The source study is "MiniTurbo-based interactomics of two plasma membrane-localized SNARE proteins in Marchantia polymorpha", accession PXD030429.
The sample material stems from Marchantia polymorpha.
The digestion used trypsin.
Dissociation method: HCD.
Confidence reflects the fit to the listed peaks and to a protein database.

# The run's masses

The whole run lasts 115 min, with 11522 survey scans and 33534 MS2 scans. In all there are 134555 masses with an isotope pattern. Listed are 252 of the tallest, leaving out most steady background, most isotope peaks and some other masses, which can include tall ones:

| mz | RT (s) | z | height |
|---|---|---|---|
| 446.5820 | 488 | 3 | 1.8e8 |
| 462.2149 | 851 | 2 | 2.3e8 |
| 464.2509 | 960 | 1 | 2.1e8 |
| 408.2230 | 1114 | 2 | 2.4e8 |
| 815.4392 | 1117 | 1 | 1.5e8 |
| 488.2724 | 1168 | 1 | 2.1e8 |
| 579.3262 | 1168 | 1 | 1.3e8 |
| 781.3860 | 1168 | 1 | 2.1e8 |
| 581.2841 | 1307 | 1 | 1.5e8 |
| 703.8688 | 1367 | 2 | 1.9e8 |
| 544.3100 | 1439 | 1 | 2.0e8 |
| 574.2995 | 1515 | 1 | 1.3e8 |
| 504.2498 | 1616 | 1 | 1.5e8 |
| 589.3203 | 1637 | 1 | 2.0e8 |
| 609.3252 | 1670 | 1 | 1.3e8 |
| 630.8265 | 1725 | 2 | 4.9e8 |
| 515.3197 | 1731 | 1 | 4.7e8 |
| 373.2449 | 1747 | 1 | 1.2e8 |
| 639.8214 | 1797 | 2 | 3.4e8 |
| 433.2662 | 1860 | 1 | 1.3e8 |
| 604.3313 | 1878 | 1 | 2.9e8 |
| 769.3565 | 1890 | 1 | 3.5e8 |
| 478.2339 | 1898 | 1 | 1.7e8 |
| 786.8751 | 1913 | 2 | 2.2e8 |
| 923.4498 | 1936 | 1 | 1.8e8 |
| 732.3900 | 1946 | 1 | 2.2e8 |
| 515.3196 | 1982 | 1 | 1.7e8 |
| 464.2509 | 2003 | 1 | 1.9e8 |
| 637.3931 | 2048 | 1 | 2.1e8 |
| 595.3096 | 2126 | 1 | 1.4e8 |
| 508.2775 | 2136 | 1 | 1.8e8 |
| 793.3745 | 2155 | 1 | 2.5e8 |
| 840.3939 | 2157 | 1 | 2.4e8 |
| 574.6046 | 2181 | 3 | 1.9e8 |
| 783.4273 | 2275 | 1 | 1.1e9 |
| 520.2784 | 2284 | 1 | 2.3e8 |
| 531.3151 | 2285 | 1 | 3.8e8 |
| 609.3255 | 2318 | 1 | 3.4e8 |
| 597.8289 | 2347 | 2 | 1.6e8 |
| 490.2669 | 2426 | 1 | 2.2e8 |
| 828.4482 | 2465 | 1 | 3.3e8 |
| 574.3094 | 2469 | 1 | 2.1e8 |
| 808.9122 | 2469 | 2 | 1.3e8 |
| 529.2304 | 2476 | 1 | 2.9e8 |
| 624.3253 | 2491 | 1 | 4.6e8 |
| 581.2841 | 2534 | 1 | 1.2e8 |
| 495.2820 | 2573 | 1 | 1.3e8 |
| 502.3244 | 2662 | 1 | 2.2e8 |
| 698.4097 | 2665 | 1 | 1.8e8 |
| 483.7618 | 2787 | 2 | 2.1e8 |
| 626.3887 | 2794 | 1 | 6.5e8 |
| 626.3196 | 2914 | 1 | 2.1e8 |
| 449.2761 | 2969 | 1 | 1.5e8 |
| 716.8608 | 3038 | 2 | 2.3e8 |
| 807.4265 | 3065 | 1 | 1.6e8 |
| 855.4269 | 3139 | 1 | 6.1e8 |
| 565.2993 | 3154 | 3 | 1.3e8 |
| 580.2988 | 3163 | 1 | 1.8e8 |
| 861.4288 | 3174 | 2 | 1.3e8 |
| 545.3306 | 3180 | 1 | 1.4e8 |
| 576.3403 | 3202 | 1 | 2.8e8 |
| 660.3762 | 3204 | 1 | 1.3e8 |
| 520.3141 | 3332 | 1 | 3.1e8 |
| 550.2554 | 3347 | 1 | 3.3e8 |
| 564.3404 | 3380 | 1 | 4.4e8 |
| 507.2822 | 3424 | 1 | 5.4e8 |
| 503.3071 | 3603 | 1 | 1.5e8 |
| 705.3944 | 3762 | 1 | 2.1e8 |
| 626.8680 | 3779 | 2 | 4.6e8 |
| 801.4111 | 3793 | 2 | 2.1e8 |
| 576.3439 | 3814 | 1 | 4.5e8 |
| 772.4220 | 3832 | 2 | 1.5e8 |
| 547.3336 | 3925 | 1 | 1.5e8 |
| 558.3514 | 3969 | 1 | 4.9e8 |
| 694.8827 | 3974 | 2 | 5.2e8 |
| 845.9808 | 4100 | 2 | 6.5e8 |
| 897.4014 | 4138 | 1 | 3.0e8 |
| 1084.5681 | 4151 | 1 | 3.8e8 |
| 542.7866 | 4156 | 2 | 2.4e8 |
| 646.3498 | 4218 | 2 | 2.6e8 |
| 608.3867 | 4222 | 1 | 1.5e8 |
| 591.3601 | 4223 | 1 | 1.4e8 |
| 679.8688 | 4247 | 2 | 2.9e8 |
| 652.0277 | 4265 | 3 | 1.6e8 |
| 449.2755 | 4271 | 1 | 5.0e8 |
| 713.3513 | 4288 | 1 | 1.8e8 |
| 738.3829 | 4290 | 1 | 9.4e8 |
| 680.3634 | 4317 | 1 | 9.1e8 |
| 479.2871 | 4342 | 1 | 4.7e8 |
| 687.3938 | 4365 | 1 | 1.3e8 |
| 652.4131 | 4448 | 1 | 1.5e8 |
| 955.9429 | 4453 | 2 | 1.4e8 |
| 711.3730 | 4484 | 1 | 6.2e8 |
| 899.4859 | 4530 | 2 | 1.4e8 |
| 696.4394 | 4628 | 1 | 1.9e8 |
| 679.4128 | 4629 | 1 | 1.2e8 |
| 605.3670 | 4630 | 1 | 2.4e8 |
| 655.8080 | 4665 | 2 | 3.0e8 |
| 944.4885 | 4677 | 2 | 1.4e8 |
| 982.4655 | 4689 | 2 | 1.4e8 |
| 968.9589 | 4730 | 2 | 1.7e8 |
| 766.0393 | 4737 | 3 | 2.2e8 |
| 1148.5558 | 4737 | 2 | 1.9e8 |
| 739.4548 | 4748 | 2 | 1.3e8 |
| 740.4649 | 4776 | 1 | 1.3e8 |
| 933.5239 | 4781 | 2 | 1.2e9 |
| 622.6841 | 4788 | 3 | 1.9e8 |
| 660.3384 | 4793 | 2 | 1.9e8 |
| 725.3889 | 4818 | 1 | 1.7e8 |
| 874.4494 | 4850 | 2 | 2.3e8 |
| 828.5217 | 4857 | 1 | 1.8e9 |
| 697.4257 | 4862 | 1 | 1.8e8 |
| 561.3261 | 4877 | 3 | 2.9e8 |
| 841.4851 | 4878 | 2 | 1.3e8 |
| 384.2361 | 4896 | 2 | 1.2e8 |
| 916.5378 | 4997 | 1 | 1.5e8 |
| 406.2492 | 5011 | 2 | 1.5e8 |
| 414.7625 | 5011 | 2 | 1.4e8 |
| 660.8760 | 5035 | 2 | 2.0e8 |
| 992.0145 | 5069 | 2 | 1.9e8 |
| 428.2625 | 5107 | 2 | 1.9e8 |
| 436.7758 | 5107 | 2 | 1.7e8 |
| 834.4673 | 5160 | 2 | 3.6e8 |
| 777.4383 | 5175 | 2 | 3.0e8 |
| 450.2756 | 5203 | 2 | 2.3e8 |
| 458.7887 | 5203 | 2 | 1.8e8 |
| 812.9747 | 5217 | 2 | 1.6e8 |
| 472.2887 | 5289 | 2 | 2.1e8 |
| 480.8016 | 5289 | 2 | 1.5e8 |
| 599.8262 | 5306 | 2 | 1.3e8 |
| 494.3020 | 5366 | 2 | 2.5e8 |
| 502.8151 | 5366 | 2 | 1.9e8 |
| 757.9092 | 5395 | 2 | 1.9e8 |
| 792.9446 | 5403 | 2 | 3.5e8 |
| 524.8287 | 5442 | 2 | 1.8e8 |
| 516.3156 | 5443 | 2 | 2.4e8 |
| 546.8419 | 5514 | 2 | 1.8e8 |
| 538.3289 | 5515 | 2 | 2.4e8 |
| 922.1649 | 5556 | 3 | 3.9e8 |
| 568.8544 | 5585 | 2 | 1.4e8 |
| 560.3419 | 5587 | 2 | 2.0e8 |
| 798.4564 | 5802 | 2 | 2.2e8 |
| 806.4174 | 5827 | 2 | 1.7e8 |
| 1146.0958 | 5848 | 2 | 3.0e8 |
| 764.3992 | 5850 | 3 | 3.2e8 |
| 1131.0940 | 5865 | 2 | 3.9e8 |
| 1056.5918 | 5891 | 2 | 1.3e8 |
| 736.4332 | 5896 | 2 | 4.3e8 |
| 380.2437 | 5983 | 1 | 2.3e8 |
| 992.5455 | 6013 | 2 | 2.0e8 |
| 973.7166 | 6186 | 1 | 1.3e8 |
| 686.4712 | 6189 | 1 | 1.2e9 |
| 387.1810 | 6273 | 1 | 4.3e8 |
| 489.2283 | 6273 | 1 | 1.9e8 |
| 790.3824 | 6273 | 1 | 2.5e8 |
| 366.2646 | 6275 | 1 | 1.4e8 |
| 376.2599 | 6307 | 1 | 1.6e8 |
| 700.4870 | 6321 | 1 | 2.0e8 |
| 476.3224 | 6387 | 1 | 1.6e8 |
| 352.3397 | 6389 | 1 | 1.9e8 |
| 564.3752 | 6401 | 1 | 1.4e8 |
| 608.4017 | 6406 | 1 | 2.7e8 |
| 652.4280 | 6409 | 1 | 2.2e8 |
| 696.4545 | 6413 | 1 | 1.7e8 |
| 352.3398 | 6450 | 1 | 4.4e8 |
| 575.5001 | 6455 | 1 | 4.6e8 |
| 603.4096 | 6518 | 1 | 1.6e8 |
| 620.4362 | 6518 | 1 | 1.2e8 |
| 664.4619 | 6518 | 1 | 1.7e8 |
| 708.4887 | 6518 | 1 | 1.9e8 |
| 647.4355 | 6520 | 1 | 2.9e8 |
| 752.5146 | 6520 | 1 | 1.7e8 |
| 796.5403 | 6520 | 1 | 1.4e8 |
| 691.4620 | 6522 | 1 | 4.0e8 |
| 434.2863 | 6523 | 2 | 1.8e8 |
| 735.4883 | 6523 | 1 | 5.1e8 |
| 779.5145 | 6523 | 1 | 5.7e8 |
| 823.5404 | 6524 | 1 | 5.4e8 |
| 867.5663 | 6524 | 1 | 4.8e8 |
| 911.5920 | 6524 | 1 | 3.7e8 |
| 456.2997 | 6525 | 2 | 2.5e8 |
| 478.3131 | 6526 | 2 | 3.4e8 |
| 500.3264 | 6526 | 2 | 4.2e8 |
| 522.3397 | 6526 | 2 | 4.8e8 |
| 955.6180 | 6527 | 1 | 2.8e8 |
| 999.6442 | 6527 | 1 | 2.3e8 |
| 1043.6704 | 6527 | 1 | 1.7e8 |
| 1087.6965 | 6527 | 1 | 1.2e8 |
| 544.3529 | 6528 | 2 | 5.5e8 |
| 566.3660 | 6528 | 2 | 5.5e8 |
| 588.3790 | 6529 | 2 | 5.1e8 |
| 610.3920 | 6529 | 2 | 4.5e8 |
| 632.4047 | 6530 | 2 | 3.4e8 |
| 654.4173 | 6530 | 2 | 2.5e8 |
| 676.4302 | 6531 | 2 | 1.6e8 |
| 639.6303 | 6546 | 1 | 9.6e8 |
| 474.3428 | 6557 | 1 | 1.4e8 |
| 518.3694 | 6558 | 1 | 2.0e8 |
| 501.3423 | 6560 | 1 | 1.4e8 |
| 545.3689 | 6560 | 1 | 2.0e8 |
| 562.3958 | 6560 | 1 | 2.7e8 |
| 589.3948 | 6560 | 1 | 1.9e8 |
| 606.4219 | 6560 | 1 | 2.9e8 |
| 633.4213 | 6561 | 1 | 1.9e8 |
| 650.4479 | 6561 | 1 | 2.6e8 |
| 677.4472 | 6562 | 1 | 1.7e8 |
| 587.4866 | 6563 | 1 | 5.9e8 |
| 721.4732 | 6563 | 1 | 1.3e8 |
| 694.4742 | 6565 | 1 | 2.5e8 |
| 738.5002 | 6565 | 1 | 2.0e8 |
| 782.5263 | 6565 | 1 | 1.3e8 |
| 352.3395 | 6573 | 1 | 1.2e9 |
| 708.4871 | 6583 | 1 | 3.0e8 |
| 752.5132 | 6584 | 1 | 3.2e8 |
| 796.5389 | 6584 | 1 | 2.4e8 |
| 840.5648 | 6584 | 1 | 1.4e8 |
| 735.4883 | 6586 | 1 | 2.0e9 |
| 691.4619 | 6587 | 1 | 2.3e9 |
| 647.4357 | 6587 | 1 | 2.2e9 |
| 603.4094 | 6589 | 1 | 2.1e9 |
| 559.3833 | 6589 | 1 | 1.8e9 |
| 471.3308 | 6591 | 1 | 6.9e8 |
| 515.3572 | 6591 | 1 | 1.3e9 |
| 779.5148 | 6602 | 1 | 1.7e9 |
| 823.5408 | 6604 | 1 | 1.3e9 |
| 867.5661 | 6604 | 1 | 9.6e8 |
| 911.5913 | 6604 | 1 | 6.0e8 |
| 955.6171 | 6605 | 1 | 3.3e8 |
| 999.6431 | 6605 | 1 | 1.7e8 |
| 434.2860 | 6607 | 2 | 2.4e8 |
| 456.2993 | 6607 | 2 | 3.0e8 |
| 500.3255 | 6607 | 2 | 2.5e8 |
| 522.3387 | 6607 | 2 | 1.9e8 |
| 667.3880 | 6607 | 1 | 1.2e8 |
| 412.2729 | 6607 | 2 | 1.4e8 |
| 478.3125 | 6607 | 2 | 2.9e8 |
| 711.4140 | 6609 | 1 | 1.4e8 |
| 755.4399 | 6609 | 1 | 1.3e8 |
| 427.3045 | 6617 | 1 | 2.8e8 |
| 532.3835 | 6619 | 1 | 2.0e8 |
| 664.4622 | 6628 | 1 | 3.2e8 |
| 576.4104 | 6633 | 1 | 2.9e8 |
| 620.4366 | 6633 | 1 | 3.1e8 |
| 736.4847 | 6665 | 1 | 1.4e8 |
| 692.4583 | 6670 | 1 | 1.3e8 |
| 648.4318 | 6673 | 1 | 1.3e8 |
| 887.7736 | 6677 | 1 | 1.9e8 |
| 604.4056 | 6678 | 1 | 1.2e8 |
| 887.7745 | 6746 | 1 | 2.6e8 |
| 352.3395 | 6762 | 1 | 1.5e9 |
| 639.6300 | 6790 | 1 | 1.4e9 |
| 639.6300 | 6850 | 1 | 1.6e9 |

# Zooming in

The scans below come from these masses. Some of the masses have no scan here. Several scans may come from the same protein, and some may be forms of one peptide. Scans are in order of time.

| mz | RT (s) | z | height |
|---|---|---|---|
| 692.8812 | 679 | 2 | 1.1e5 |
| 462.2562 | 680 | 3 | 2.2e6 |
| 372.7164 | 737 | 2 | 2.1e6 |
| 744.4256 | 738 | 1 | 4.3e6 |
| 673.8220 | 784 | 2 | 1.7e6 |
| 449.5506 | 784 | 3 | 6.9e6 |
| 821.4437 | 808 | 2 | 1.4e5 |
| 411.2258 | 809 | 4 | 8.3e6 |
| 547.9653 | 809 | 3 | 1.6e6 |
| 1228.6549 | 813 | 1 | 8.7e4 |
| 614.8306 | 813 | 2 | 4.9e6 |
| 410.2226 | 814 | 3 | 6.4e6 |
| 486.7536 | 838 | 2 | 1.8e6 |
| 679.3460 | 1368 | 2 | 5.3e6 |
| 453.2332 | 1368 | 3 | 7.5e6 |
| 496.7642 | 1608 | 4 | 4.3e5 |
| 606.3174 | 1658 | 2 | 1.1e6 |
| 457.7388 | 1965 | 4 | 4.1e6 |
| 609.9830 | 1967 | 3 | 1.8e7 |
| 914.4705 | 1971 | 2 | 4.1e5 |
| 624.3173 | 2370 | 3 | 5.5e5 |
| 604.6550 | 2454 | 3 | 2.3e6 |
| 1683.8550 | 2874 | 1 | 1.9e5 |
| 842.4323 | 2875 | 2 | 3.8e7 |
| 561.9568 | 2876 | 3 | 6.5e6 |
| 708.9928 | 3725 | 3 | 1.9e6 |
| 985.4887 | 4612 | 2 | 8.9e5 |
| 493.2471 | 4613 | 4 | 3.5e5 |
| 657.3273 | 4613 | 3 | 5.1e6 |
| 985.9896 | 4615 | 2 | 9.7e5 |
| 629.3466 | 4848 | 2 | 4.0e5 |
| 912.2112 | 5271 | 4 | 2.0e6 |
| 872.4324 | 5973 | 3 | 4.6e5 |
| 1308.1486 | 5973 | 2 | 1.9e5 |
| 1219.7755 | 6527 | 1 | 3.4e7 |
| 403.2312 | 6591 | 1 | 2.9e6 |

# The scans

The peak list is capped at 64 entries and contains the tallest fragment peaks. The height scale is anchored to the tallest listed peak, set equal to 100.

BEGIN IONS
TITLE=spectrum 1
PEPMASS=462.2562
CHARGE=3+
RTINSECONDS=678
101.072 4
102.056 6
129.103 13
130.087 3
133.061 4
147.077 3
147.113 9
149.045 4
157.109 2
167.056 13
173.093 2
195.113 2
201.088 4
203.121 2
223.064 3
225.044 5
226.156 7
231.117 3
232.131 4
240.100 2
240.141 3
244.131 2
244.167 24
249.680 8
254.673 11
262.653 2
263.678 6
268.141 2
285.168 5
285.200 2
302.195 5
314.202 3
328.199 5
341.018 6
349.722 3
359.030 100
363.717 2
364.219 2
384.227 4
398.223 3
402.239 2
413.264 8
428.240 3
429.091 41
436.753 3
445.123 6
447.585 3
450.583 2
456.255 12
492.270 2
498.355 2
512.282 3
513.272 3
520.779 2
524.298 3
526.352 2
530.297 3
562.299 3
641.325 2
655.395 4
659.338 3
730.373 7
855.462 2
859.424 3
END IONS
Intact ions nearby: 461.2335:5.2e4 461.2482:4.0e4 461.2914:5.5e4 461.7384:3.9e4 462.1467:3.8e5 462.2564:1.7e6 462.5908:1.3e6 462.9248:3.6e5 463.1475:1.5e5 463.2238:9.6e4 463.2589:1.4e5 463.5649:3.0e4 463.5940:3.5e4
Peak labels:
  101.072 Q immonium
  102.056 E immonium
  129.103 y1-H2O
  130.087 y1-NH3
  147.113 y1
  226.156 y2-H2O
  244.167 y2
  254.673 b4-H2O++
  263.678 b4++
  268.141 b2-NH3
  285.168 b2
  328.199 b5++
  363.717 b6++
  384.227 y4-H2O
  402.239 y4
  413.264 b3
  428.240 b7++
  456.255 prec-H2O+++
  492.270 b8++
  498.355 a4
  512.282 y5-H2O
  513.272 y5-NH3
  520.779 b9++
  526.352 b4
  530.297 y5
  562.299 b10-H2O++
  641.325 y6-H2O
  655.395 b5
  659.338 y6
  730.373 y7
  859.424 y8
Putative IDs:
1. RQKLEAEQGTPK | 99%

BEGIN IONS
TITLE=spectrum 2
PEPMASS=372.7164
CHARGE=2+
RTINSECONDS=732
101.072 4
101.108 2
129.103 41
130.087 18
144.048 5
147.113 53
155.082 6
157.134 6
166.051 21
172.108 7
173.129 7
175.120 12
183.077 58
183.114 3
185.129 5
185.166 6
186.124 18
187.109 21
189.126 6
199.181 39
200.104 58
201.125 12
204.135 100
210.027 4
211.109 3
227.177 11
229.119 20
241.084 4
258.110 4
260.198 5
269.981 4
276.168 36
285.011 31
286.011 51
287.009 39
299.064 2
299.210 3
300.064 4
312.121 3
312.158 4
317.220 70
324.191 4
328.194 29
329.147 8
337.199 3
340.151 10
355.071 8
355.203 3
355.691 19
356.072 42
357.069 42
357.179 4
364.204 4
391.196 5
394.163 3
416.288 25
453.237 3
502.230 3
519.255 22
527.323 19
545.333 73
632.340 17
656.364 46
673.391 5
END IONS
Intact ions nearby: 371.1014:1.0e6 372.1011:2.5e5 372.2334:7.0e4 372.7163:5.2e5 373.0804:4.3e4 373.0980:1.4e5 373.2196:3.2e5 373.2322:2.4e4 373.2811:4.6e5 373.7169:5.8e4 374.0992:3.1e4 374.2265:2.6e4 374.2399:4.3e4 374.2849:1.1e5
Peak labels:
  101.072 Q immonium
  101.108 K immonium
  129.103 y1-H2O
  130.087 y1-NH3
  147.113 y1
  172.108 a2
  183.077 b2-NH3
  186.124 y2-H2O
  187.109 y2-NH3
  200.104 b2
  201.125 internal EV-CO
  204.135 y2
  211.109 internal EV-H2O
  229.119 internal EV
  258.110 internal QE
  299.210 y3-H2O
  312.121 b3-NH3
  317.220 y3
  328.194 y6-H2O++
  329.147 b3
  337.199 y6++
  357.179 internal QEV
  364.204 prec-NH3++
  416.288 y4
  527.323 y5-H2O
  545.333 y5
  656.364 y6-NH3
  673.391 y6
Putative IDs:
1. AQEVLGK | 99%

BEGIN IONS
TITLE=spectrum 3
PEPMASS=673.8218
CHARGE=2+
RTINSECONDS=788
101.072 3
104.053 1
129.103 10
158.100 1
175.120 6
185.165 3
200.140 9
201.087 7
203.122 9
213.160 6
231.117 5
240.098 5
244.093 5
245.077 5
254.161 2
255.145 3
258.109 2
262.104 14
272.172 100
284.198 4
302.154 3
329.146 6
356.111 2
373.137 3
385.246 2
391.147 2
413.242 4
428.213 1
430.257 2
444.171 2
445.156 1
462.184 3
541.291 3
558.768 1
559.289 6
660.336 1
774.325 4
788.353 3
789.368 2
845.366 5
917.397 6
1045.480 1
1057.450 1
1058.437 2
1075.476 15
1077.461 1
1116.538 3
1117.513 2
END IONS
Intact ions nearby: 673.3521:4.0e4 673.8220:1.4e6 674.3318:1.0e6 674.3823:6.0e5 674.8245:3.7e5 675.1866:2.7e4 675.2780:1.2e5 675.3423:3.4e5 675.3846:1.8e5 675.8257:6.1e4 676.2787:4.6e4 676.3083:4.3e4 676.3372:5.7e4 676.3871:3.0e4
Peak labels:
  104.053 M immonium
  175.120 y1
  200.140 internal AK
  203.122 a2
  231.117 b2
  244.093 internal EN
  254.161 y2-H2O
  255.145 y2-NH3
  272.172 y2
  302.154 b3
  558.768 y10++
  559.289 b5
  660.336 b6
  788.353 y7
  917.397 y8
  1045.480 y9
  1057.450 b10-H2O
  1058.437 b10-NH3
  1075.476 b10
  1116.538 y10
Putative IDs:
1. MVAKETENGDPR | 99%

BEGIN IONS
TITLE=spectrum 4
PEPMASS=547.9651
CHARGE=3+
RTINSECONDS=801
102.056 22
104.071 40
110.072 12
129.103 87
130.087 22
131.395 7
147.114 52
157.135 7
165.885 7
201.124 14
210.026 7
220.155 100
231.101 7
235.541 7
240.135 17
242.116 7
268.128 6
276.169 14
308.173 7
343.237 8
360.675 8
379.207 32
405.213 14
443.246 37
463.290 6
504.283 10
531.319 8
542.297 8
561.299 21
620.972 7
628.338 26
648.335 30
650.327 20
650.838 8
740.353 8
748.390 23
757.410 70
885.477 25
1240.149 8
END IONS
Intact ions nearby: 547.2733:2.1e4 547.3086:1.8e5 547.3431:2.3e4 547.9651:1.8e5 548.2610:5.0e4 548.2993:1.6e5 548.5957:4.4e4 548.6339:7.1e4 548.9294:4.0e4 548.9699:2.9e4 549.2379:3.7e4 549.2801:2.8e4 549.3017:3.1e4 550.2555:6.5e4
Peak labels:
  102.056 E immonium
  129.103 y1-H2O
  130.087 y1-NH3
  147.114 y1
  343.237 y3
  379.207 y7++
  443.246 b7++
  531.319 y5
  542.297 prec-NH3+++
  628.338 b5
  650.327 b11++
  740.353 b6-NH3
  748.390 b13++
  757.410 y7
  885.477 b7
Putative IDs:
1. KRDVEEKPESTPVK | 90%

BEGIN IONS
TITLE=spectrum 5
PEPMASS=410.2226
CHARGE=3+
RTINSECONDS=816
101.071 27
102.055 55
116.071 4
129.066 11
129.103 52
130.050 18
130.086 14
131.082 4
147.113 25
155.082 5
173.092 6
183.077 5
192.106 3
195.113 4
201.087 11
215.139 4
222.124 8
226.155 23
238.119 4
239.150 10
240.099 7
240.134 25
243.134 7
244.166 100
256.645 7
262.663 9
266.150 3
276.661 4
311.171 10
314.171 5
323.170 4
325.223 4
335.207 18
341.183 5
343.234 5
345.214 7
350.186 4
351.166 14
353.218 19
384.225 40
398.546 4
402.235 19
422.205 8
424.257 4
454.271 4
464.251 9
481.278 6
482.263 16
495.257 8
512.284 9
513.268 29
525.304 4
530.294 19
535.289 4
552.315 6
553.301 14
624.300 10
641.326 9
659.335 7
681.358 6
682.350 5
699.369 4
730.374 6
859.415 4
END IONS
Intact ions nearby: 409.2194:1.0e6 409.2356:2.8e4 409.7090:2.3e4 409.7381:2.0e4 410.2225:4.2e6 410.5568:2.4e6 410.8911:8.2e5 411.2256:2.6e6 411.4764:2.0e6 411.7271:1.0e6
Against scan 1, this peptide measures about 156.10 Da lighter. Recurring here: scan 1's y1, y2, y4, y5, y6, y7 and y8. Moved by the same mass, divided by the ion's charge: that scan's b7++ to 350.186 (b6++ here).
Peak labels:
  101.071 a1
  102.055 E immonium
  129.103 y1-H2O
  130.086 y1-NH3
  147.113 y1
  173.092 internal EA-CO
  183.077 internal EA-H2O
  201.087 internal EA
  215.139 internal LE-CO
  226.155 y2-H2O
  239.150 b2-H2O
  240.134 b2-NH3
  243.134 internal LE
  244.166 y2
  256.645 y5-H2O++
  276.661 b5-H2O++
  314.171 internal LEA
  341.183 b6-H2O++
  345.214 y3
  350.186 b6++
  353.218 b3-NH3
  384.225 y4-H2O
  402.235 y4
  481.278 b4-H2O
  482.263 b4-NH3
  512.284 y5-H2O
  513.268 y5-NH3
  530.294 y5
  552.315 b5-H2O
  553.301 b5-NH3
  641.326 y6-H2O
  659.335 y6
  681.358 b6-H2O
  699.369 b6
  730.374 y7
  859.415 y8
Putative IDs:
1. QKLEAEQGTPK | 99%

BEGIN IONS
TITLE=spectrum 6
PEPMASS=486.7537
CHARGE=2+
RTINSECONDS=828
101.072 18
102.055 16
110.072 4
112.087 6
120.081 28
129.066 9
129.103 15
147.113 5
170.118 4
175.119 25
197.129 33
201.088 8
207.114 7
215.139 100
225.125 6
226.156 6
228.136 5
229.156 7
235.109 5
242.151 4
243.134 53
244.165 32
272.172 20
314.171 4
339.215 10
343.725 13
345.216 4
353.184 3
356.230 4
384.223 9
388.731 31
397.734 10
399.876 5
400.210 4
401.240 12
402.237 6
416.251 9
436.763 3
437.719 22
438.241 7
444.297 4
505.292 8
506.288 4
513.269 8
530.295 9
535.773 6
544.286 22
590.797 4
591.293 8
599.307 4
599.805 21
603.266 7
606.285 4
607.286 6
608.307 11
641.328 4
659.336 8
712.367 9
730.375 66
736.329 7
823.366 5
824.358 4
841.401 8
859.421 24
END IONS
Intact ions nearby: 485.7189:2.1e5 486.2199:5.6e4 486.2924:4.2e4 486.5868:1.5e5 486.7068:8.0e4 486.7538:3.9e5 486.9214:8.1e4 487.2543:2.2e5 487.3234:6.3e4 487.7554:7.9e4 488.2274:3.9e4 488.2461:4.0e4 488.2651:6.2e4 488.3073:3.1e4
Relative to scan 5, this peptide measures about 256.15 Da lighter. Shared peaks include that scan's y1, y2, y3, y4, y5, y6, y7 and y8.
Peak labels:
  101.072 Q immonium
  102.055 E immonium
  129.103 y1-H2O
  147.113 y1
  201.088 internal EA
  215.139 a2
  225.125 b2-H2O
  226.156 y2-H2O
  243.134 b2
  244.165 y2
  314.171 b3
  345.216 y3
  384.223 y4-H2O
  402.237 y4
  513.269 y5-NH3
  530.295 y5
  641.328 y6-H2O
  659.336 y6
  712.367 y7-H2O
  730.375 y7
  841.401 y8-H2O
  859.421 y8
Putative IDs:
1. LEAEQGTPK | 99%

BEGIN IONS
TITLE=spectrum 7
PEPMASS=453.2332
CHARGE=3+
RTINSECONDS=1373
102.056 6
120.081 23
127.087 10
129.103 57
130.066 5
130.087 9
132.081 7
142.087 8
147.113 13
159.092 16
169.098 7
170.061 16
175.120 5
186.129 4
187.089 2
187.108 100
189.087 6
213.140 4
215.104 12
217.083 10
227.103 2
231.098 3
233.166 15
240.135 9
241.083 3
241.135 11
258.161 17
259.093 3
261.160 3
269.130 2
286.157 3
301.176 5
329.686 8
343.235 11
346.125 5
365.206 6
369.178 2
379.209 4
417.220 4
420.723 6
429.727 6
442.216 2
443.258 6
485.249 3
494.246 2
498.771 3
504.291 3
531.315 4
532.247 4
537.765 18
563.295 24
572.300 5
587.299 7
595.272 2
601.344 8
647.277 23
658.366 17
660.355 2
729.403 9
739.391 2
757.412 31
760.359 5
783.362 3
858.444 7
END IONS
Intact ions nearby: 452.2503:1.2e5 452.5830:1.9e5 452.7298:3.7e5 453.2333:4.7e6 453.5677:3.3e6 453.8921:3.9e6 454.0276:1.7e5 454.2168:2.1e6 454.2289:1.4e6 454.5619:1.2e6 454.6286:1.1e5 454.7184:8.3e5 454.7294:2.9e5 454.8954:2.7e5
Compared with scan 4, the neutral mass is about 284.20 Da lighter. Shared peaks include scan 4's y1, y3, y5, y7 and y7++.
Peak labels:
  102.056 E immonium
  129.103 y1-H2O
  130.087 y1-NH3
  147.113 y1
  187.108 a2
  215.104 b2
  343.235 y3
  379.209 y7++
  443.258 y8++
  498.771 y9-H2O++
  531.315 y5
  563.295 y10-H2O++
  572.300 y10++
  660.355 y6
  757.412 y7
Putative IDs:
1. DVEEKPESTPVK | 99%

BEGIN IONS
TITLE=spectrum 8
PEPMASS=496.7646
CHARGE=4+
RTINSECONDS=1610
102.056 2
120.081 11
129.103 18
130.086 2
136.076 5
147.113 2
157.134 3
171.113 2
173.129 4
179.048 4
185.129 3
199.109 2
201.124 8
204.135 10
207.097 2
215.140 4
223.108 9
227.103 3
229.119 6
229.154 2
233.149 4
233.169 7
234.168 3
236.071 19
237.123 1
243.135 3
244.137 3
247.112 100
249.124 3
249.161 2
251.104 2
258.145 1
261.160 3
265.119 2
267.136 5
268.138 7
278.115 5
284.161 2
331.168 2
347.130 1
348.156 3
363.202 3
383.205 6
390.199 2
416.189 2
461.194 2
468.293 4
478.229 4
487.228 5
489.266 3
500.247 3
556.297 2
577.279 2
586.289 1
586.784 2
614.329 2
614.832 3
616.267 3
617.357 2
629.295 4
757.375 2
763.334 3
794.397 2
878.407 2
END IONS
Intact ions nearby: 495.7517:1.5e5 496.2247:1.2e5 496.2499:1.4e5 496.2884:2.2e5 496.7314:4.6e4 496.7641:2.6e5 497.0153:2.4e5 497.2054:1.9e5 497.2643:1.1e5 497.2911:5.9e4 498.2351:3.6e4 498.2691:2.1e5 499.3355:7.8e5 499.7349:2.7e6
Peak labels:
  102.056 E immonium
  129.103 y1-H2O
  130.086 y1-NH3
  147.113 y1
  204.135 y2
  244.137 a2
  390.199 y4
  489.266 y5
  500.247 b4
  577.279 b10-H2O++
  586.289 b10++
  614.329 y12++
  614.832 y12++ isotope
  617.357 y6
  629.295 b5
  757.375 b6
Putative IDs:
1. RDVEEKPESTPVKVADGK | 90%

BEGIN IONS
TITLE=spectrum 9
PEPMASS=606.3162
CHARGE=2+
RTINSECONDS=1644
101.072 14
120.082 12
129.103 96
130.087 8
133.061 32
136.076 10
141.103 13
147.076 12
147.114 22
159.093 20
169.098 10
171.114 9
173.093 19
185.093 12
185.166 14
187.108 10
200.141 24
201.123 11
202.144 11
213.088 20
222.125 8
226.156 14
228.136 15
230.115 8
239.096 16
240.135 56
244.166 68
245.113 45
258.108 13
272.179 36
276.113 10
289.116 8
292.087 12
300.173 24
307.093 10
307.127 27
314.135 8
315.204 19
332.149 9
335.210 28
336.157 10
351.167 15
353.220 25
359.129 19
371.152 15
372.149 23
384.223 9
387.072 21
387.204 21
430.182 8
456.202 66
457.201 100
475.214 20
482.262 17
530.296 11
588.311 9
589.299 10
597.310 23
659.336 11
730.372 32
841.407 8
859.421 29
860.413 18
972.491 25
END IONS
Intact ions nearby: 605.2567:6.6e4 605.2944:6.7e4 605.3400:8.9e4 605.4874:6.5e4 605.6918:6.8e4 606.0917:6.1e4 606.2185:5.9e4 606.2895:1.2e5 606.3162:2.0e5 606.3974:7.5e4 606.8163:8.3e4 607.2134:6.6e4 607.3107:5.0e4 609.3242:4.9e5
Relative to scan 5, the neutral mass is about 17.03 Da lighter. Shared peaks include that scan's y1, y2, y5, y6, y7 and y8.
Peak labels:
  101.072 Q immonium
  129.103 y1-H2O
  130.087 y1-NH3
  147.114 y1
  222.125 b2-H2O
  226.156 y2-H2O
  240.135 b2
  244.166 y2
  335.210 b3-H2O
  353.220 b3
  384.223 y4-H2O
  482.262 b4
  530.296 y5
  597.310 prec-H2O++
  659.336 y6
  730.372 y7
  841.407 y8-H2O
  859.421 y8
  972.491 y9
Putative IDs:
1. [-17.0265]-QKLEAEQGTPK | 99%

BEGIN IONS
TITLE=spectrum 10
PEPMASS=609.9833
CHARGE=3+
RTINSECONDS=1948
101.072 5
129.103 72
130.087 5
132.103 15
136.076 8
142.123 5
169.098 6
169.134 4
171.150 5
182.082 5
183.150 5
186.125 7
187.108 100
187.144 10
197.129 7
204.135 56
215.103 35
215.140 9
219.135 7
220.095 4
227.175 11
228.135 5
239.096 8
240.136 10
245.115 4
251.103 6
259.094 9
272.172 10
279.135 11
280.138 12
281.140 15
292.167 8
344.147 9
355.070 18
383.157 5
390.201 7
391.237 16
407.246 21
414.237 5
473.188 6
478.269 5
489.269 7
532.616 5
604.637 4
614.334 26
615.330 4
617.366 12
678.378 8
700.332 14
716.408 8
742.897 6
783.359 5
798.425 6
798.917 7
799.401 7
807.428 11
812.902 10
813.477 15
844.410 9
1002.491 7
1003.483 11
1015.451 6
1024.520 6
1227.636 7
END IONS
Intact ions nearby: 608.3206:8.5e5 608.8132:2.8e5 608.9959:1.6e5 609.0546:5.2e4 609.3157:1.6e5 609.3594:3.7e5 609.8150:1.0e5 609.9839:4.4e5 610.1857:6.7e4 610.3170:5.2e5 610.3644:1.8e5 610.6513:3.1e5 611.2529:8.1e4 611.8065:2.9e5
Relative to scan 8, this peptide measures about 156.10 Da lighter. The peaks in common include that scan's y2, y4, y5, y6 and y12++. Shifted by that mass: that scan's b4 to 344.147 (b3 here), b5 to 473.188 (b4 here).
Peak labels:
  129.103 y1-H2O
  130.087 y1-NH3
  169.134 internal PV-CO
  186.125 y2-H2O
  187.108 a2
  197.129 internal PV
  204.135 y2
  215.103 b2
  259.094 internal EE
  344.147 b3
  390.201 y4
  407.246 y8++
  414.237 internal KVAD
  473.188 b4
  489.269 y5
  614.334 y12++
  617.366 y6
  678.378 y13++
  742.897 y14++
  798.425 y15-H2O++
  798.917 y15-NH3++
  807.428 y15++
  812.902 b15++
  813.477 y8
  1015.451 b9
  1227.636 y12
Putative IDs:
1. DVEEKPESTPVKVADGK | 99%

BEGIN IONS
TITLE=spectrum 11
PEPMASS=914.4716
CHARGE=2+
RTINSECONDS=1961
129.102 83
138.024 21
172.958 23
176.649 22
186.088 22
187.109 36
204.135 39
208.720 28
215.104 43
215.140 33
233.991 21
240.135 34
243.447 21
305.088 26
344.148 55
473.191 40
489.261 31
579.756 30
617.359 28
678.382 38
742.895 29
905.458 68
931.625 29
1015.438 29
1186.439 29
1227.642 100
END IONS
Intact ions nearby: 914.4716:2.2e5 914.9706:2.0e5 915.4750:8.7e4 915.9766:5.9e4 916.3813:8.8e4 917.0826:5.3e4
Same neutral mass as scan 10, in a different charge state and at about the same time. The peaks in common include that scan's b4, b9, y2, y5, y6, y12, y13++ and y14++.
Peak labels:
  129.102 y1-H2O
  187.109 a2
  204.135 y2
  215.104 b2
  344.148 b3
  473.191 b4
  489.261 y5
  617.359 y6
  678.382 y13++
  742.895 y14++
  905.458 prec-H2O++
  1015.438 b9
  1227.642 y12
Putative IDs:
1. DVEEKPESTPVKVADGK | 99%

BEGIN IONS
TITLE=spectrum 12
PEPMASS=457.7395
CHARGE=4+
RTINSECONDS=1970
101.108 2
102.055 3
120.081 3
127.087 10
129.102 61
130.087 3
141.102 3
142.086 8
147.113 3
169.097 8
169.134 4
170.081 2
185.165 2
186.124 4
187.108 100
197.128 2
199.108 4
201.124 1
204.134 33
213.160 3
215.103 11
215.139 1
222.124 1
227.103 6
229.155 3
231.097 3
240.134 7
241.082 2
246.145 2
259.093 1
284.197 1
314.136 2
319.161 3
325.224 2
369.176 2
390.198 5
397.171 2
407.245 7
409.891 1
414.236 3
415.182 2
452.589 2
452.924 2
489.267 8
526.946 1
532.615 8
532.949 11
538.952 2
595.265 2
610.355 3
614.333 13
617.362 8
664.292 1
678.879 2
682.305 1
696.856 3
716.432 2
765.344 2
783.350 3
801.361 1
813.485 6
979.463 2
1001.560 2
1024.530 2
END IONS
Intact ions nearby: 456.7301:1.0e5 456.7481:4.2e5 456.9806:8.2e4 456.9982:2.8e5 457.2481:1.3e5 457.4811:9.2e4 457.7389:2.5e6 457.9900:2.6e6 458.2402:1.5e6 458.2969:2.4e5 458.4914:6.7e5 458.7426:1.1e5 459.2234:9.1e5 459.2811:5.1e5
Same neutral mass as scan 11, at another charge and at about the same time. The peaks in common include that scan's b2, y2, y5 and y6.
Peak labels:
  101.108 K immonium
  102.055 E immonium
  129.102 y1-H2O
  130.087 y1-NH3
  147.113 y1
  169.134 internal PV-CO
  186.124 y2-H2O
  187.108 a2
  197.128 internal PV
  199.108 internal TP
  204.134 y2
  215.103 b2
  227.103 internal PE
  231.097 internal EE-CO
  241.082 internal EE-H2O
  259.093 internal EE
  314.136 internal PES
  319.161 y3
  325.224 internal PVK
  390.198 y4
  407.245 y8++
  409.891 y12+++
  414.236 internal KVAD
  415.182 internal PEST
  452.589 y13+++
  452.924 y13+++ isotope
  489.267 y5
  610.355 internal PVKVAD
  614.333 y12++
  617.362 y6
  716.432 y7
  813.485 y8
  1001.560 y10
Putative IDs:
1. DVEEKPESTPVKVADGK | 99%

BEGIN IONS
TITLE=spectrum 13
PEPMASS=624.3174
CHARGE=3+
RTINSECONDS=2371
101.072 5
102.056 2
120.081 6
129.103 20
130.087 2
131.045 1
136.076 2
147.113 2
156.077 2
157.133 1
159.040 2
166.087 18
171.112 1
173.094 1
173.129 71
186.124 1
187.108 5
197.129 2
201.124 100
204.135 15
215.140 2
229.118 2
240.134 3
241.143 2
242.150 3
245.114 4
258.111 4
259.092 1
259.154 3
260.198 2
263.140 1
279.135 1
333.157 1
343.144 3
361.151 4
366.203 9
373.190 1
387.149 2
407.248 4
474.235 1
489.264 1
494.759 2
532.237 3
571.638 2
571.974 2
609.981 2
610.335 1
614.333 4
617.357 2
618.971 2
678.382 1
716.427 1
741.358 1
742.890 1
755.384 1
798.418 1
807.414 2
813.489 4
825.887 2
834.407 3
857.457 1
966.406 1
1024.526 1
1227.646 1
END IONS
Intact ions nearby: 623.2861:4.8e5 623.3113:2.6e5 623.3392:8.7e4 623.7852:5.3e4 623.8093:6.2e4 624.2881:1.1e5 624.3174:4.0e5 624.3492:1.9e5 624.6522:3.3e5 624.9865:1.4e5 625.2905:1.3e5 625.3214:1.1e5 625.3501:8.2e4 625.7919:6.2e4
Against scan 12, the neutral mass is about 43.00 Da heavier. Shared peaks include scan 12's y1, y2, y5, y6, y7, y8, y8++ and y12++. Moved by the same mass: scan 12's b2 to 258.111.
Peak labels:
  102.056 E immonium
  129.103 y1-H2O
  130.087 y1-NH3
  131.045 a1
  147.113 y1
  159.040 b1
  186.124 y2-H2O
  187.108 y2-NH3
  204.135 y2
  258.111 b2
  387.149 b3
  407.248 y8++
  489.264 y5
  571.638 y16+++
  571.974 y16+++ isotope
  614.333 y12++
  617.357 y6
  678.382 y13++
  716.427 y7
  742.890 y14++
  798.418 y15-H2O++
  807.414 y15++
  813.489 y8
  825.887 b15-NH3++
  834.407 b15++
  1227.646 y12
Putative IDs:
1. [+43.0058]-DVEEKPESTPVKVADGK | 85%

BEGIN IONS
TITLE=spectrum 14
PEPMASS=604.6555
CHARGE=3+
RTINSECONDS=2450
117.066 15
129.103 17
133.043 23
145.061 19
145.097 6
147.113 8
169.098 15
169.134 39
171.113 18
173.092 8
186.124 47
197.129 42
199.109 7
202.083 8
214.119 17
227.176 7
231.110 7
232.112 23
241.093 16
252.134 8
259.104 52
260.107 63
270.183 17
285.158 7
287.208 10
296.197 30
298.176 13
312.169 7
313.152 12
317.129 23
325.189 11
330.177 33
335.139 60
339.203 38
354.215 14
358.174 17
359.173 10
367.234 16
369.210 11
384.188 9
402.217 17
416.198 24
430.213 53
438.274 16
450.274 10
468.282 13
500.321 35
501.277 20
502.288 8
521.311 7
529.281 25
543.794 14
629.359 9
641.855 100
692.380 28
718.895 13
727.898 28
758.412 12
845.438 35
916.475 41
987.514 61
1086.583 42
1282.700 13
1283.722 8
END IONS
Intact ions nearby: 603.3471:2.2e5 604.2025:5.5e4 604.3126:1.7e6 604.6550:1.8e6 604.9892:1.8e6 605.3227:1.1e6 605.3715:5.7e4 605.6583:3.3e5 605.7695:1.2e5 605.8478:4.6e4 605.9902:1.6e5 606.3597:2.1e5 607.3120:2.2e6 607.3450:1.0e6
Peak labels:
  117.066 a2
  129.103 y1-H2O
  145.061 b2
  147.113 y1
  231.110 a3
  241.093 b3-H2O
  259.104 b3
  270.183 internal VVA
  285.158 internal NVA
  296.197 internal PVV
  298.176 internal TPV
  330.177 a4
  354.215 internal PAGK
  358.174 b4
  367.234 internal PVVA
  438.274 internal PVVAA
  500.321 y5
  543.794 y11++
  629.359 y6
  641.855 y13++
  692.380 y14++
  718.895 y15-H2O++
  727.898 y15++
  758.412 y7
  845.438 y8
  916.475 y9
  987.514 y10
  1086.583 y11
  1282.700 y13
Putative IDs:
1. GSNVATPVVAASEEPAGKK | 99%

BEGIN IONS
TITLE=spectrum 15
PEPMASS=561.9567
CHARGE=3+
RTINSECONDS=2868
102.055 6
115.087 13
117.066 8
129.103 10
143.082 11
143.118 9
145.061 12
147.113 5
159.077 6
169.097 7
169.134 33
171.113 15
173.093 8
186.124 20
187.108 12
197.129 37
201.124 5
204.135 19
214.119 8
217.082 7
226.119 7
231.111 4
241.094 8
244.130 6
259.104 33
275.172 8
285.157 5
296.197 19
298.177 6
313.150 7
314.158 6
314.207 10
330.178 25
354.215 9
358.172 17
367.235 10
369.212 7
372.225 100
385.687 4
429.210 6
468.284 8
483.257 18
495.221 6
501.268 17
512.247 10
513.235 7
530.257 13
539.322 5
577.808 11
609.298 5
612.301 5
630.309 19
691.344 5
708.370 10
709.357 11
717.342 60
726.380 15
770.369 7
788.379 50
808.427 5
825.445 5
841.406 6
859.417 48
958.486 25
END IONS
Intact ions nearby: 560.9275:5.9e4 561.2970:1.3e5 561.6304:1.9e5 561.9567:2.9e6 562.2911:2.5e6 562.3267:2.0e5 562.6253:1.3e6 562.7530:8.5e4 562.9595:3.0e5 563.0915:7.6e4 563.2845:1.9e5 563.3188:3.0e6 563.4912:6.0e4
Relative to scan 14, this peptide measures about 128.10 Da lighter. Shared peaks include scan 14's b2, b3, b4 and y1. Shifted by that mass: scan 14's y5 to 372.225 (y4 here), y6 to 501.268 (y5 here), y7 to 630.309 (y6 here), y8 to 717.342 (y7 here), y9 to 788.379 (y8 here).
Peak labels:
  102.055 E immonium
  115.087 internal AA-CO
  117.066 a2
  129.103 y1-H2O
  143.082 internal AA
  143.118 internal VA-CO
  145.061 b2
  147.113 y1
  159.077 internal AS
  169.097 internal PA
  169.134 internal PV-CO
  171.113 internal VA
  173.093 internal AT
  186.124 y2-H2O
  187.108 y2-NH3
  197.129 internal PV
  204.135 y2
  214.119 internal NV
  217.082 internal SE
  226.119 internal PAG
  231.111 a3
  241.094 b3-H2O
  259.104 b3
  275.172 y3
  285.157 internal NVA
  296.197 internal PVV
  298.177 internal TPV
  330.178 a4
  354.215 y4-H2O
  358.172 b4
  367.235 internal PVVA
  369.212 internal VATP
  372.225 y4
  385.687 y8-H2O++
  429.210 b5
  483.257 y5-H2O
  501.268 y5
  512.247 b6-H2O
  513.235 b6-NH3
  530.257 b6
  577.808 y12++
  609.298 b7-H2O
  612.301 y6-H2O
  630.309 y6
  708.370 b8-H2O
  709.357 b8-NH3
  717.342 y7
  726.380 b8
  770.369 y8-H2O
  788.379 y8
  808.427 b9-NH3
  825.445 b9
  841.406 y9-H2O
  859.417 y9
  958.486 y10
Putative IDs:
1. GSNVATPVVAASEEPAGK | 99%

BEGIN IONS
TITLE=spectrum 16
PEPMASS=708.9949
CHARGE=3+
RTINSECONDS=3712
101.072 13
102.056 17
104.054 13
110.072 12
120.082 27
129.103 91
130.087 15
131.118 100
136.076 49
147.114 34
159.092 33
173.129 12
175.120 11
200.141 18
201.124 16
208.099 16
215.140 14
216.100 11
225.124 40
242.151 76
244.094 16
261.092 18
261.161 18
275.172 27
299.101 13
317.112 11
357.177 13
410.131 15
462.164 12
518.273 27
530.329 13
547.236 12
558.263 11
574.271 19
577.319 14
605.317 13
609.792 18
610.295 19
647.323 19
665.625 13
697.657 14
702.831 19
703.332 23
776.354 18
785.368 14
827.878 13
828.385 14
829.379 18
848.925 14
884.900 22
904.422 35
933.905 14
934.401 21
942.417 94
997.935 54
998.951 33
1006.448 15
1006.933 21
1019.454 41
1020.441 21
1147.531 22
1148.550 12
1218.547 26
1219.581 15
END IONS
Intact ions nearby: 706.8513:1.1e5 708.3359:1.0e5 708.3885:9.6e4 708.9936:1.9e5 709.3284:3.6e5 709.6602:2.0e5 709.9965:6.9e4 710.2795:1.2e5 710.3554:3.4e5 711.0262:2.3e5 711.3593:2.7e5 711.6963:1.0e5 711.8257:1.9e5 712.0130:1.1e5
Peak labels:
  101.072 Q immonium
  102.056 E immonium
  129.103 y1-H2O
  130.087 y1-NH3
  136.076 Y immonium
  147.114 y1
  159.092 W immonium
  200.141 y2-H2O
  201.124 y2-NH3
  216.100 internal QD-CO
  225.124 b2-NH3
  242.151 b2
  244.094 internal QD
  275.172 y3
  299.101 internal DNS-H2O
  317.112 internal DNS
  357.177 b3
  518.273 y5
  558.263 b5
  574.271 y11++
  609.792 y12++
  610.295 y12++ isotope
  647.323 y6
  702.831 y13++
  703.332 y13++ isotope
  776.354 y7
  827.878 y15++
  828.385 y15++ isotope
  829.379 y8-H2O
  884.900 y16++
  904.422 y9
  933.905 y17-NH3++
  934.401 y17-NH3++ isotope
  942.417 y17++
  997.935 y18-NH3++
  1006.448 y18++
  1019.454 y10
  1147.531 y11
Putative IDs:
1. LQDNSYWAKDGAEEGWGAK | 99%

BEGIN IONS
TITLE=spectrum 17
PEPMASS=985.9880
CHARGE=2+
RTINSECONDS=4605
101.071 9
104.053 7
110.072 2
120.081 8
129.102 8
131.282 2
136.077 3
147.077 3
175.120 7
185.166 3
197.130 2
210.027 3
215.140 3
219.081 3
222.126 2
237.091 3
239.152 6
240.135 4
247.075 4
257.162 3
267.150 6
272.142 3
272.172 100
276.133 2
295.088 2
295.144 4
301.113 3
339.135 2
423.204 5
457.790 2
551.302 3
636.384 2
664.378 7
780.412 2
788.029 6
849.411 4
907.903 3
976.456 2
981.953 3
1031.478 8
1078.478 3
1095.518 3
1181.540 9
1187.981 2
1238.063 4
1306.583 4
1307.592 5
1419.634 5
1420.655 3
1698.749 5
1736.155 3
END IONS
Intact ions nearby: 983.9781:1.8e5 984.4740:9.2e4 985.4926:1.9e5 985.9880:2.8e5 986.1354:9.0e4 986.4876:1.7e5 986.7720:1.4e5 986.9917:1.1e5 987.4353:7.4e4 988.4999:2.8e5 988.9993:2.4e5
Peak labels:
  101.071 Q immonium
  120.081 F immonium
  136.077 Y immonium
  175.120 y1
  257.162 internal QK
  267.150 a2
  272.172 y2
  276.133 internal FQ
  295.144 b2
  423.204 b3
  551.302 b4
  636.384 a5
  664.378 b5
  849.411 y7
  1078.478 y9
  1306.583 y11
  1307.592 y11 isotope
Putative IDs:
1. FFQKIDINDVEYADPR via the M+1 peak | 99%

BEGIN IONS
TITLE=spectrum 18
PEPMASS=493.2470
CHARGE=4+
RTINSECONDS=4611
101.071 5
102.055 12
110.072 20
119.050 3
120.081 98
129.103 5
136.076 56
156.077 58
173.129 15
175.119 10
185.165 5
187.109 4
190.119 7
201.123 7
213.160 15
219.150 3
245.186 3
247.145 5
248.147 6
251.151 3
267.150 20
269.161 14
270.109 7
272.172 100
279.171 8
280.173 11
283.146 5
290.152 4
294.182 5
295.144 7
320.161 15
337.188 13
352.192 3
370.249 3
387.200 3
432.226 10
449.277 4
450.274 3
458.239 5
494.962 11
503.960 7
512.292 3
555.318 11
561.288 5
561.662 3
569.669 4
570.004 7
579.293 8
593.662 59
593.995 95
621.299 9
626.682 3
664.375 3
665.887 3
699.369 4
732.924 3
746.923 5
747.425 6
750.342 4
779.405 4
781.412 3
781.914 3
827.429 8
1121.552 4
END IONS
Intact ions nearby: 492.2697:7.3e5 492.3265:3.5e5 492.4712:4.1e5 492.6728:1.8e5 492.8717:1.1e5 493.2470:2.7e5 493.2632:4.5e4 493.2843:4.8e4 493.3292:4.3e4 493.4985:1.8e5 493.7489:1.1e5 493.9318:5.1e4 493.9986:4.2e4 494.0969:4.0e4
Peak labels:
  101.071 Q immonium
  102.055 E immonium
  120.081 F immonium
  136.076 Y immonium
  175.119 y1
  267.150 a2
  272.172 y2
  295.144 b2
  387.200 y3
  458.239 y4
  561.288 b9++
  621.299 y5
  664.375 b5
  750.342 y6
  779.405 b6
  1121.552 b9
Putative IDs:
1. FFQKIDINDVEYADPR | 99%

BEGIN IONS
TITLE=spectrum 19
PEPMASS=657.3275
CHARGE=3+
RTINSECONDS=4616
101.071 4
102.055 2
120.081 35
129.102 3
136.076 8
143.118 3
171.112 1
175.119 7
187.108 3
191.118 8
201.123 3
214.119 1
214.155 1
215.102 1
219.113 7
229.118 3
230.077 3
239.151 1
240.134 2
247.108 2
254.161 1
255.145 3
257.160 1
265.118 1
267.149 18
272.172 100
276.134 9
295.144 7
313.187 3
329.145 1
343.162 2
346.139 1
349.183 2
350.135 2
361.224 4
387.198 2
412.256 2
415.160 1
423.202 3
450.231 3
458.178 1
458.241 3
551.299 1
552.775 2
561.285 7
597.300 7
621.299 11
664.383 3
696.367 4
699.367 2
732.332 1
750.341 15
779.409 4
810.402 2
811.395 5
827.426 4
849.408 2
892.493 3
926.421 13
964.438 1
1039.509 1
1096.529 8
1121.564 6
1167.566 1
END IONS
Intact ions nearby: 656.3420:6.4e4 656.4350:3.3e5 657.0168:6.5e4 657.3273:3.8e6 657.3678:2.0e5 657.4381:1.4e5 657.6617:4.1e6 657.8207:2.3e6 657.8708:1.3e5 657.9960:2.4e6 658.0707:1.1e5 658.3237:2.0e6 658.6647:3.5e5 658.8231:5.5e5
The same neutral mass as scan 18, in a different charge state and at about the same time. Recurring here: that scan's b9, b9++, y1, y2, y3, y4, y5 and y6.
Peak labels:
  101.071 Q immonium
  102.055 E immonium
  120.081 F immonium
  136.076 Y immonium
  175.119 y1
  187.108 internal DV-CO
  201.123 internal ID-CO
  215.102 internal DV
  229.118 internal ID
  230.077 internal ND
  254.161 y2-H2O
  255.145 y2-NH3
  257.160 internal QK
  267.149 a2
  272.172 y2
  276.134 internal FQ
  295.144 b2
  329.145 internal NDV
  343.162 internal DIN
  350.135 internal YAD
  387.198 y3
  423.202 b3
  458.241 y4
  551.299 b4
  552.775 b9-NH3++
  561.285 b9++
  621.299 y5
  664.383 b5
  732.332 y6-H2O
  750.341 y6
  779.409 b6
  849.408 y7
  892.493 b7
  964.438 y8
  1121.564 b9
Putative IDs:
1. FFQKIDINDVEYADPR | 99%

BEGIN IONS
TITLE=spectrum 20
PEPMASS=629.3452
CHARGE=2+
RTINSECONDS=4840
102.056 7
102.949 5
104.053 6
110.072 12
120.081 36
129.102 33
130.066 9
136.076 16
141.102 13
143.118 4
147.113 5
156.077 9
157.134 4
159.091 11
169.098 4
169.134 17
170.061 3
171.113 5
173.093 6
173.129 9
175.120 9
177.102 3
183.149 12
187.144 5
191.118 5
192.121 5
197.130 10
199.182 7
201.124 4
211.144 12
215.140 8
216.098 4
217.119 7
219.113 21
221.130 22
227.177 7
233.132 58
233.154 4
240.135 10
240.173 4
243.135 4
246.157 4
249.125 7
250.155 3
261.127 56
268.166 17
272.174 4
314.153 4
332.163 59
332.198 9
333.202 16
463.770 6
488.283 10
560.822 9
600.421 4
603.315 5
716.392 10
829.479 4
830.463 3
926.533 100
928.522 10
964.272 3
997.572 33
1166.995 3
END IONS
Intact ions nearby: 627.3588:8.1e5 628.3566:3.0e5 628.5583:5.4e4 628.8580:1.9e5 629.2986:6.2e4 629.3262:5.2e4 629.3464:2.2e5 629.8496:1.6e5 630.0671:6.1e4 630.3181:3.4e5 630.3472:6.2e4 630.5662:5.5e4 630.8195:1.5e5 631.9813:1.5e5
Peak labels:
  102.056 E immonium
  104.053 M immonium
  141.102 internal AP-CO
  169.098 internal AP
  175.120 y1
  183.149 internal PI-CO
  197.130 b2-CH4SO
  199.182 internal II-CO
  211.144 internal PI
  215.140 internal EL-CO
  227.177 internal II
  233.132 a2
  243.135 internal EL
  246.157 y2
  261.127 b2
  268.166 b3-CH4SO
  314.153 b3-H2O
  332.163 b3
  463.770 y8++
  488.283 y4
  603.315 y5
  716.392 y6
  829.479 y7
  926.533 y8
  997.572 y9
Putative IDs:
1. M[+15.9949]IAPIIDELAR | 99%

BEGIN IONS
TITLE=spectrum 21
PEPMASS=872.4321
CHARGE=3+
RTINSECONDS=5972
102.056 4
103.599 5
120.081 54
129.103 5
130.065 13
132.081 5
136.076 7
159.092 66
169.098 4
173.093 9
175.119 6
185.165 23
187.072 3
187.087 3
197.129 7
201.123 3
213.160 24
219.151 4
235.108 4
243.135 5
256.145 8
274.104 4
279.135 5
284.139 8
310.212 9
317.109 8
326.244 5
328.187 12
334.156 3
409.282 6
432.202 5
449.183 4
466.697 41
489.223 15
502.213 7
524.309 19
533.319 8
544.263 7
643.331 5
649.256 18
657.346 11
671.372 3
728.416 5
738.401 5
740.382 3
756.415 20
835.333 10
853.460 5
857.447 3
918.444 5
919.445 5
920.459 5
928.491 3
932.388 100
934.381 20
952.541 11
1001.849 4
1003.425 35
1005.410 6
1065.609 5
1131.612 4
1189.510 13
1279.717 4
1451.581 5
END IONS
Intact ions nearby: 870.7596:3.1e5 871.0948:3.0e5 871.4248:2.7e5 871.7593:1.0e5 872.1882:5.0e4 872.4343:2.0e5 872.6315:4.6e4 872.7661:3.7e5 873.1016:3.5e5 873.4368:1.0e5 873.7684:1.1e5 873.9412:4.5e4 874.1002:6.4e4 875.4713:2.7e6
Peak labels:
  102.056 E immonium
  120.081 F immonium
  159.092 W immonium
  169.098 internal AP
  175.119 y1
  185.165 a2
  197.129 internal VP
  213.160 b2
  243.135 internal LE
  256.145 internal PW-CO
  284.139 internal PW
  310.212 internal PVL
  326.244 b3
  328.187 internal LVD
  334.156 internal FW
  409.282 internal VPVL
  432.202 y3
  449.183 internal DFW
  466.697 y7++
  489.223 y4
  502.213 y8++
  524.309 b5-H2O
  649.256 y5
  657.346 b6
  728.416 a7
  738.401 b7-H2O
  756.415 b7
  835.333 y6
  853.460 b8
  932.388 y7
  952.541 b9
  1003.425 y8
  1065.609 b10
  1189.510 y9
  1279.717 b12
  1451.581 y11
Putative IDs:
1. LVLESDVPVLVDFWAPWC[+57.0215]GPC[+57.0215]R | 99%

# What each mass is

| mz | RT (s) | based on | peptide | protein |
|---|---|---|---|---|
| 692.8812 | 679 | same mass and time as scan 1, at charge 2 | RQKLEAEQGTPK | Srp40 C-terminal domain-containing protein (A0AAF6BZL0) |
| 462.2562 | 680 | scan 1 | RQKLEAEQGTPK | Srp40 C-terminal domain-containing protein (A0AAF6BZL0) |
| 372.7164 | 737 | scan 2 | AQEVLGK | Srp40 C-terminal domain-containing protein (A0AAF6BZL0) |
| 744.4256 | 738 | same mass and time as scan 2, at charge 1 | AQEVLGK | Srp40 C-terminal domain-containing protein (A0AAF6BZL0) |
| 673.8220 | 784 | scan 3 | MVAKETENGDPR | Srp40 C-terminal domain-containing protein (A0AAF6BZL0) |
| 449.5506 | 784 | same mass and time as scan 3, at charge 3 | MVAKETENGDPR | Srp40 C-terminal domain-containing protein (A0AAF6BZL0) |
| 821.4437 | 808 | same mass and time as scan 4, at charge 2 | KRDVEEKPESTPVK | Srp40 C-terminal domain-containing protein (A0AAF6BZL0) |
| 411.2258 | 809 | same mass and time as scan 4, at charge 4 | KRDVEEKPESTPVK | Srp40 C-terminal domain-containing protein (A0AAF6BZL0) |
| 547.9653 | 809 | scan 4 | KRDVEEKPESTPVK | Srp40 C-terminal domain-containing protein (A0AAF6BZL0) |
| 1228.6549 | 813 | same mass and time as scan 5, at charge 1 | QKLEAEQGTPK | Srp40 C-terminal domain-containing protein (A0AAF6BZL0) |
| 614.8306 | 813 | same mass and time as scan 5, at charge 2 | QKLEAEQGTPK | Srp40 C-terminal domain-containing protein (A0AAF6BZL0) |
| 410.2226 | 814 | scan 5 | QKLEAEQGTPK | Srp40 C-terminal domain-containing protein (A0AAF6BZL0) |
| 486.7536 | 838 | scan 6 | LEAEQGTPK | Srp40 C-terminal domain-containing protein (A0AAF6BZL0) |
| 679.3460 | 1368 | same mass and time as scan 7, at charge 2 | DVEEKPESTPVK | Srp40 C-terminal domain-containing protein (A0AAF6BZL0) |
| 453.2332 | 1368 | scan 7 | DVEEKPESTPVK | Srp40 C-terminal domain-containing protein (A0AAF6BZL0) |
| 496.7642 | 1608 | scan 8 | RDVEEKPESTPVKVADGK | Srp40 C-terminal domain-containing protein (A0AAF6BZL0) |
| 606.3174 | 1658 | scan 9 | [-17.0265]-QKLEAEQGTPK | Srp40 C-terminal domain-containing protein (A0AAF6BZL0) |
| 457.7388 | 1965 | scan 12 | DVEEKPESTPVKVADGK | Srp40 C-terminal domain-containing protein (A0AAF6BZL0) |
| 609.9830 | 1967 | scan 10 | DVEEKPESTPVKVADGK | Srp40 C-terminal domain-containing protein (A0AAF6BZL0) |
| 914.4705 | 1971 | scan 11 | DVEEKPESTPVKVADGK | Srp40 C-terminal domain-containing protein (A0AAF6BZL0) |
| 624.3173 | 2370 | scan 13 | [+43.0058]-DVEEKPESTPVKVADGK | Srp40 C-terminal domain-containing protein (A0AAF6BZL0) |
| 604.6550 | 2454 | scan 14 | GSNVATPVVAASEEPAGKK | Srp40 C-terminal domain-containing protein (A0AAF6BZL0) |
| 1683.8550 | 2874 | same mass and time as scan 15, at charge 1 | GSNVATPVVAASEEPAGK | Srp40 C-terminal domain-containing protein (A0AAF6BZL0) |
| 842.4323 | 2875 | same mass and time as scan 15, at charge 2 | GSNVATPVVAASEEPAGK | Srp40 C-terminal domain-containing protein (A0AAF6BZL0) |
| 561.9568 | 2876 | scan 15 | GSNVATPVVAASEEPAGK | Srp40 C-terminal domain-containing protein (A0AAF6BZL0) |
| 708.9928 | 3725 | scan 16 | LQDNSYWAKDGAEEGWGAK | Srp40 C-terminal domain-containing protein (A0AAF6BZL0) |
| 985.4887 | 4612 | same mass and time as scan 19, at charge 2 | FFQKIDINDVEYADPR | Srp40 C-terminal domain-containing protein (A0AAF6BZL0) |
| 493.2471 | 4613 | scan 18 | FFQKIDINDVEYADPR | Srp40 C-terminal domain-containing protein (A0AAF6BZL0) |
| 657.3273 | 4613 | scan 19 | FFQKIDINDVEYADPR | Srp40 C-terminal domain-containing protein (A0AAF6BZL0) |
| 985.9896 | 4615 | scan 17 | FFQKIDINDVEYADPR via the M+1 peak | Srp40 C-terminal domain-containing protein (A0AAF6BZL0) |
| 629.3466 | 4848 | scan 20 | M[+15.9949]IAPIIDELAR | Thioredoxin domain-containing protein (A0A176WI37) |
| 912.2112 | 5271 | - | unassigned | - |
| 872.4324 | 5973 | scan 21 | LVLESDVPVLVDFWAPWC[+57.0215]GPC[+57.0215]R | Thioredoxin domain-containing protein (A0A176WI37) |
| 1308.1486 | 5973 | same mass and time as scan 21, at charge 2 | LVLESDVPVLVDFWAPWC[+57.0215]GPC[+57.0215]R | Thioredoxin domain-containing protein (A0A176WI37) |
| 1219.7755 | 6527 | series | likely an ethoxylated polymer, in a series with steps of C2H4O | - |
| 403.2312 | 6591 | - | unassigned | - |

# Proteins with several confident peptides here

- Scans 1, 2, 3, 4, 5, 6, 7, 8, 9, 10, 11, 12, 13, 14, 15, 16, 17, 18 and 19: 13 peptides of Srp40 C-terminal domain-containing protein (Mp_7g14560, A0AAF6BZL0). These scans cover residues 640-658, 660-690 and 698-751 of its 790 residues.
- Scans 20 and 21: 2 peptides of Thioredoxin domain-containing protein (AXG93_2772s1110, A0A176WI37). These scans cover residues 302-334 of its 396 residues.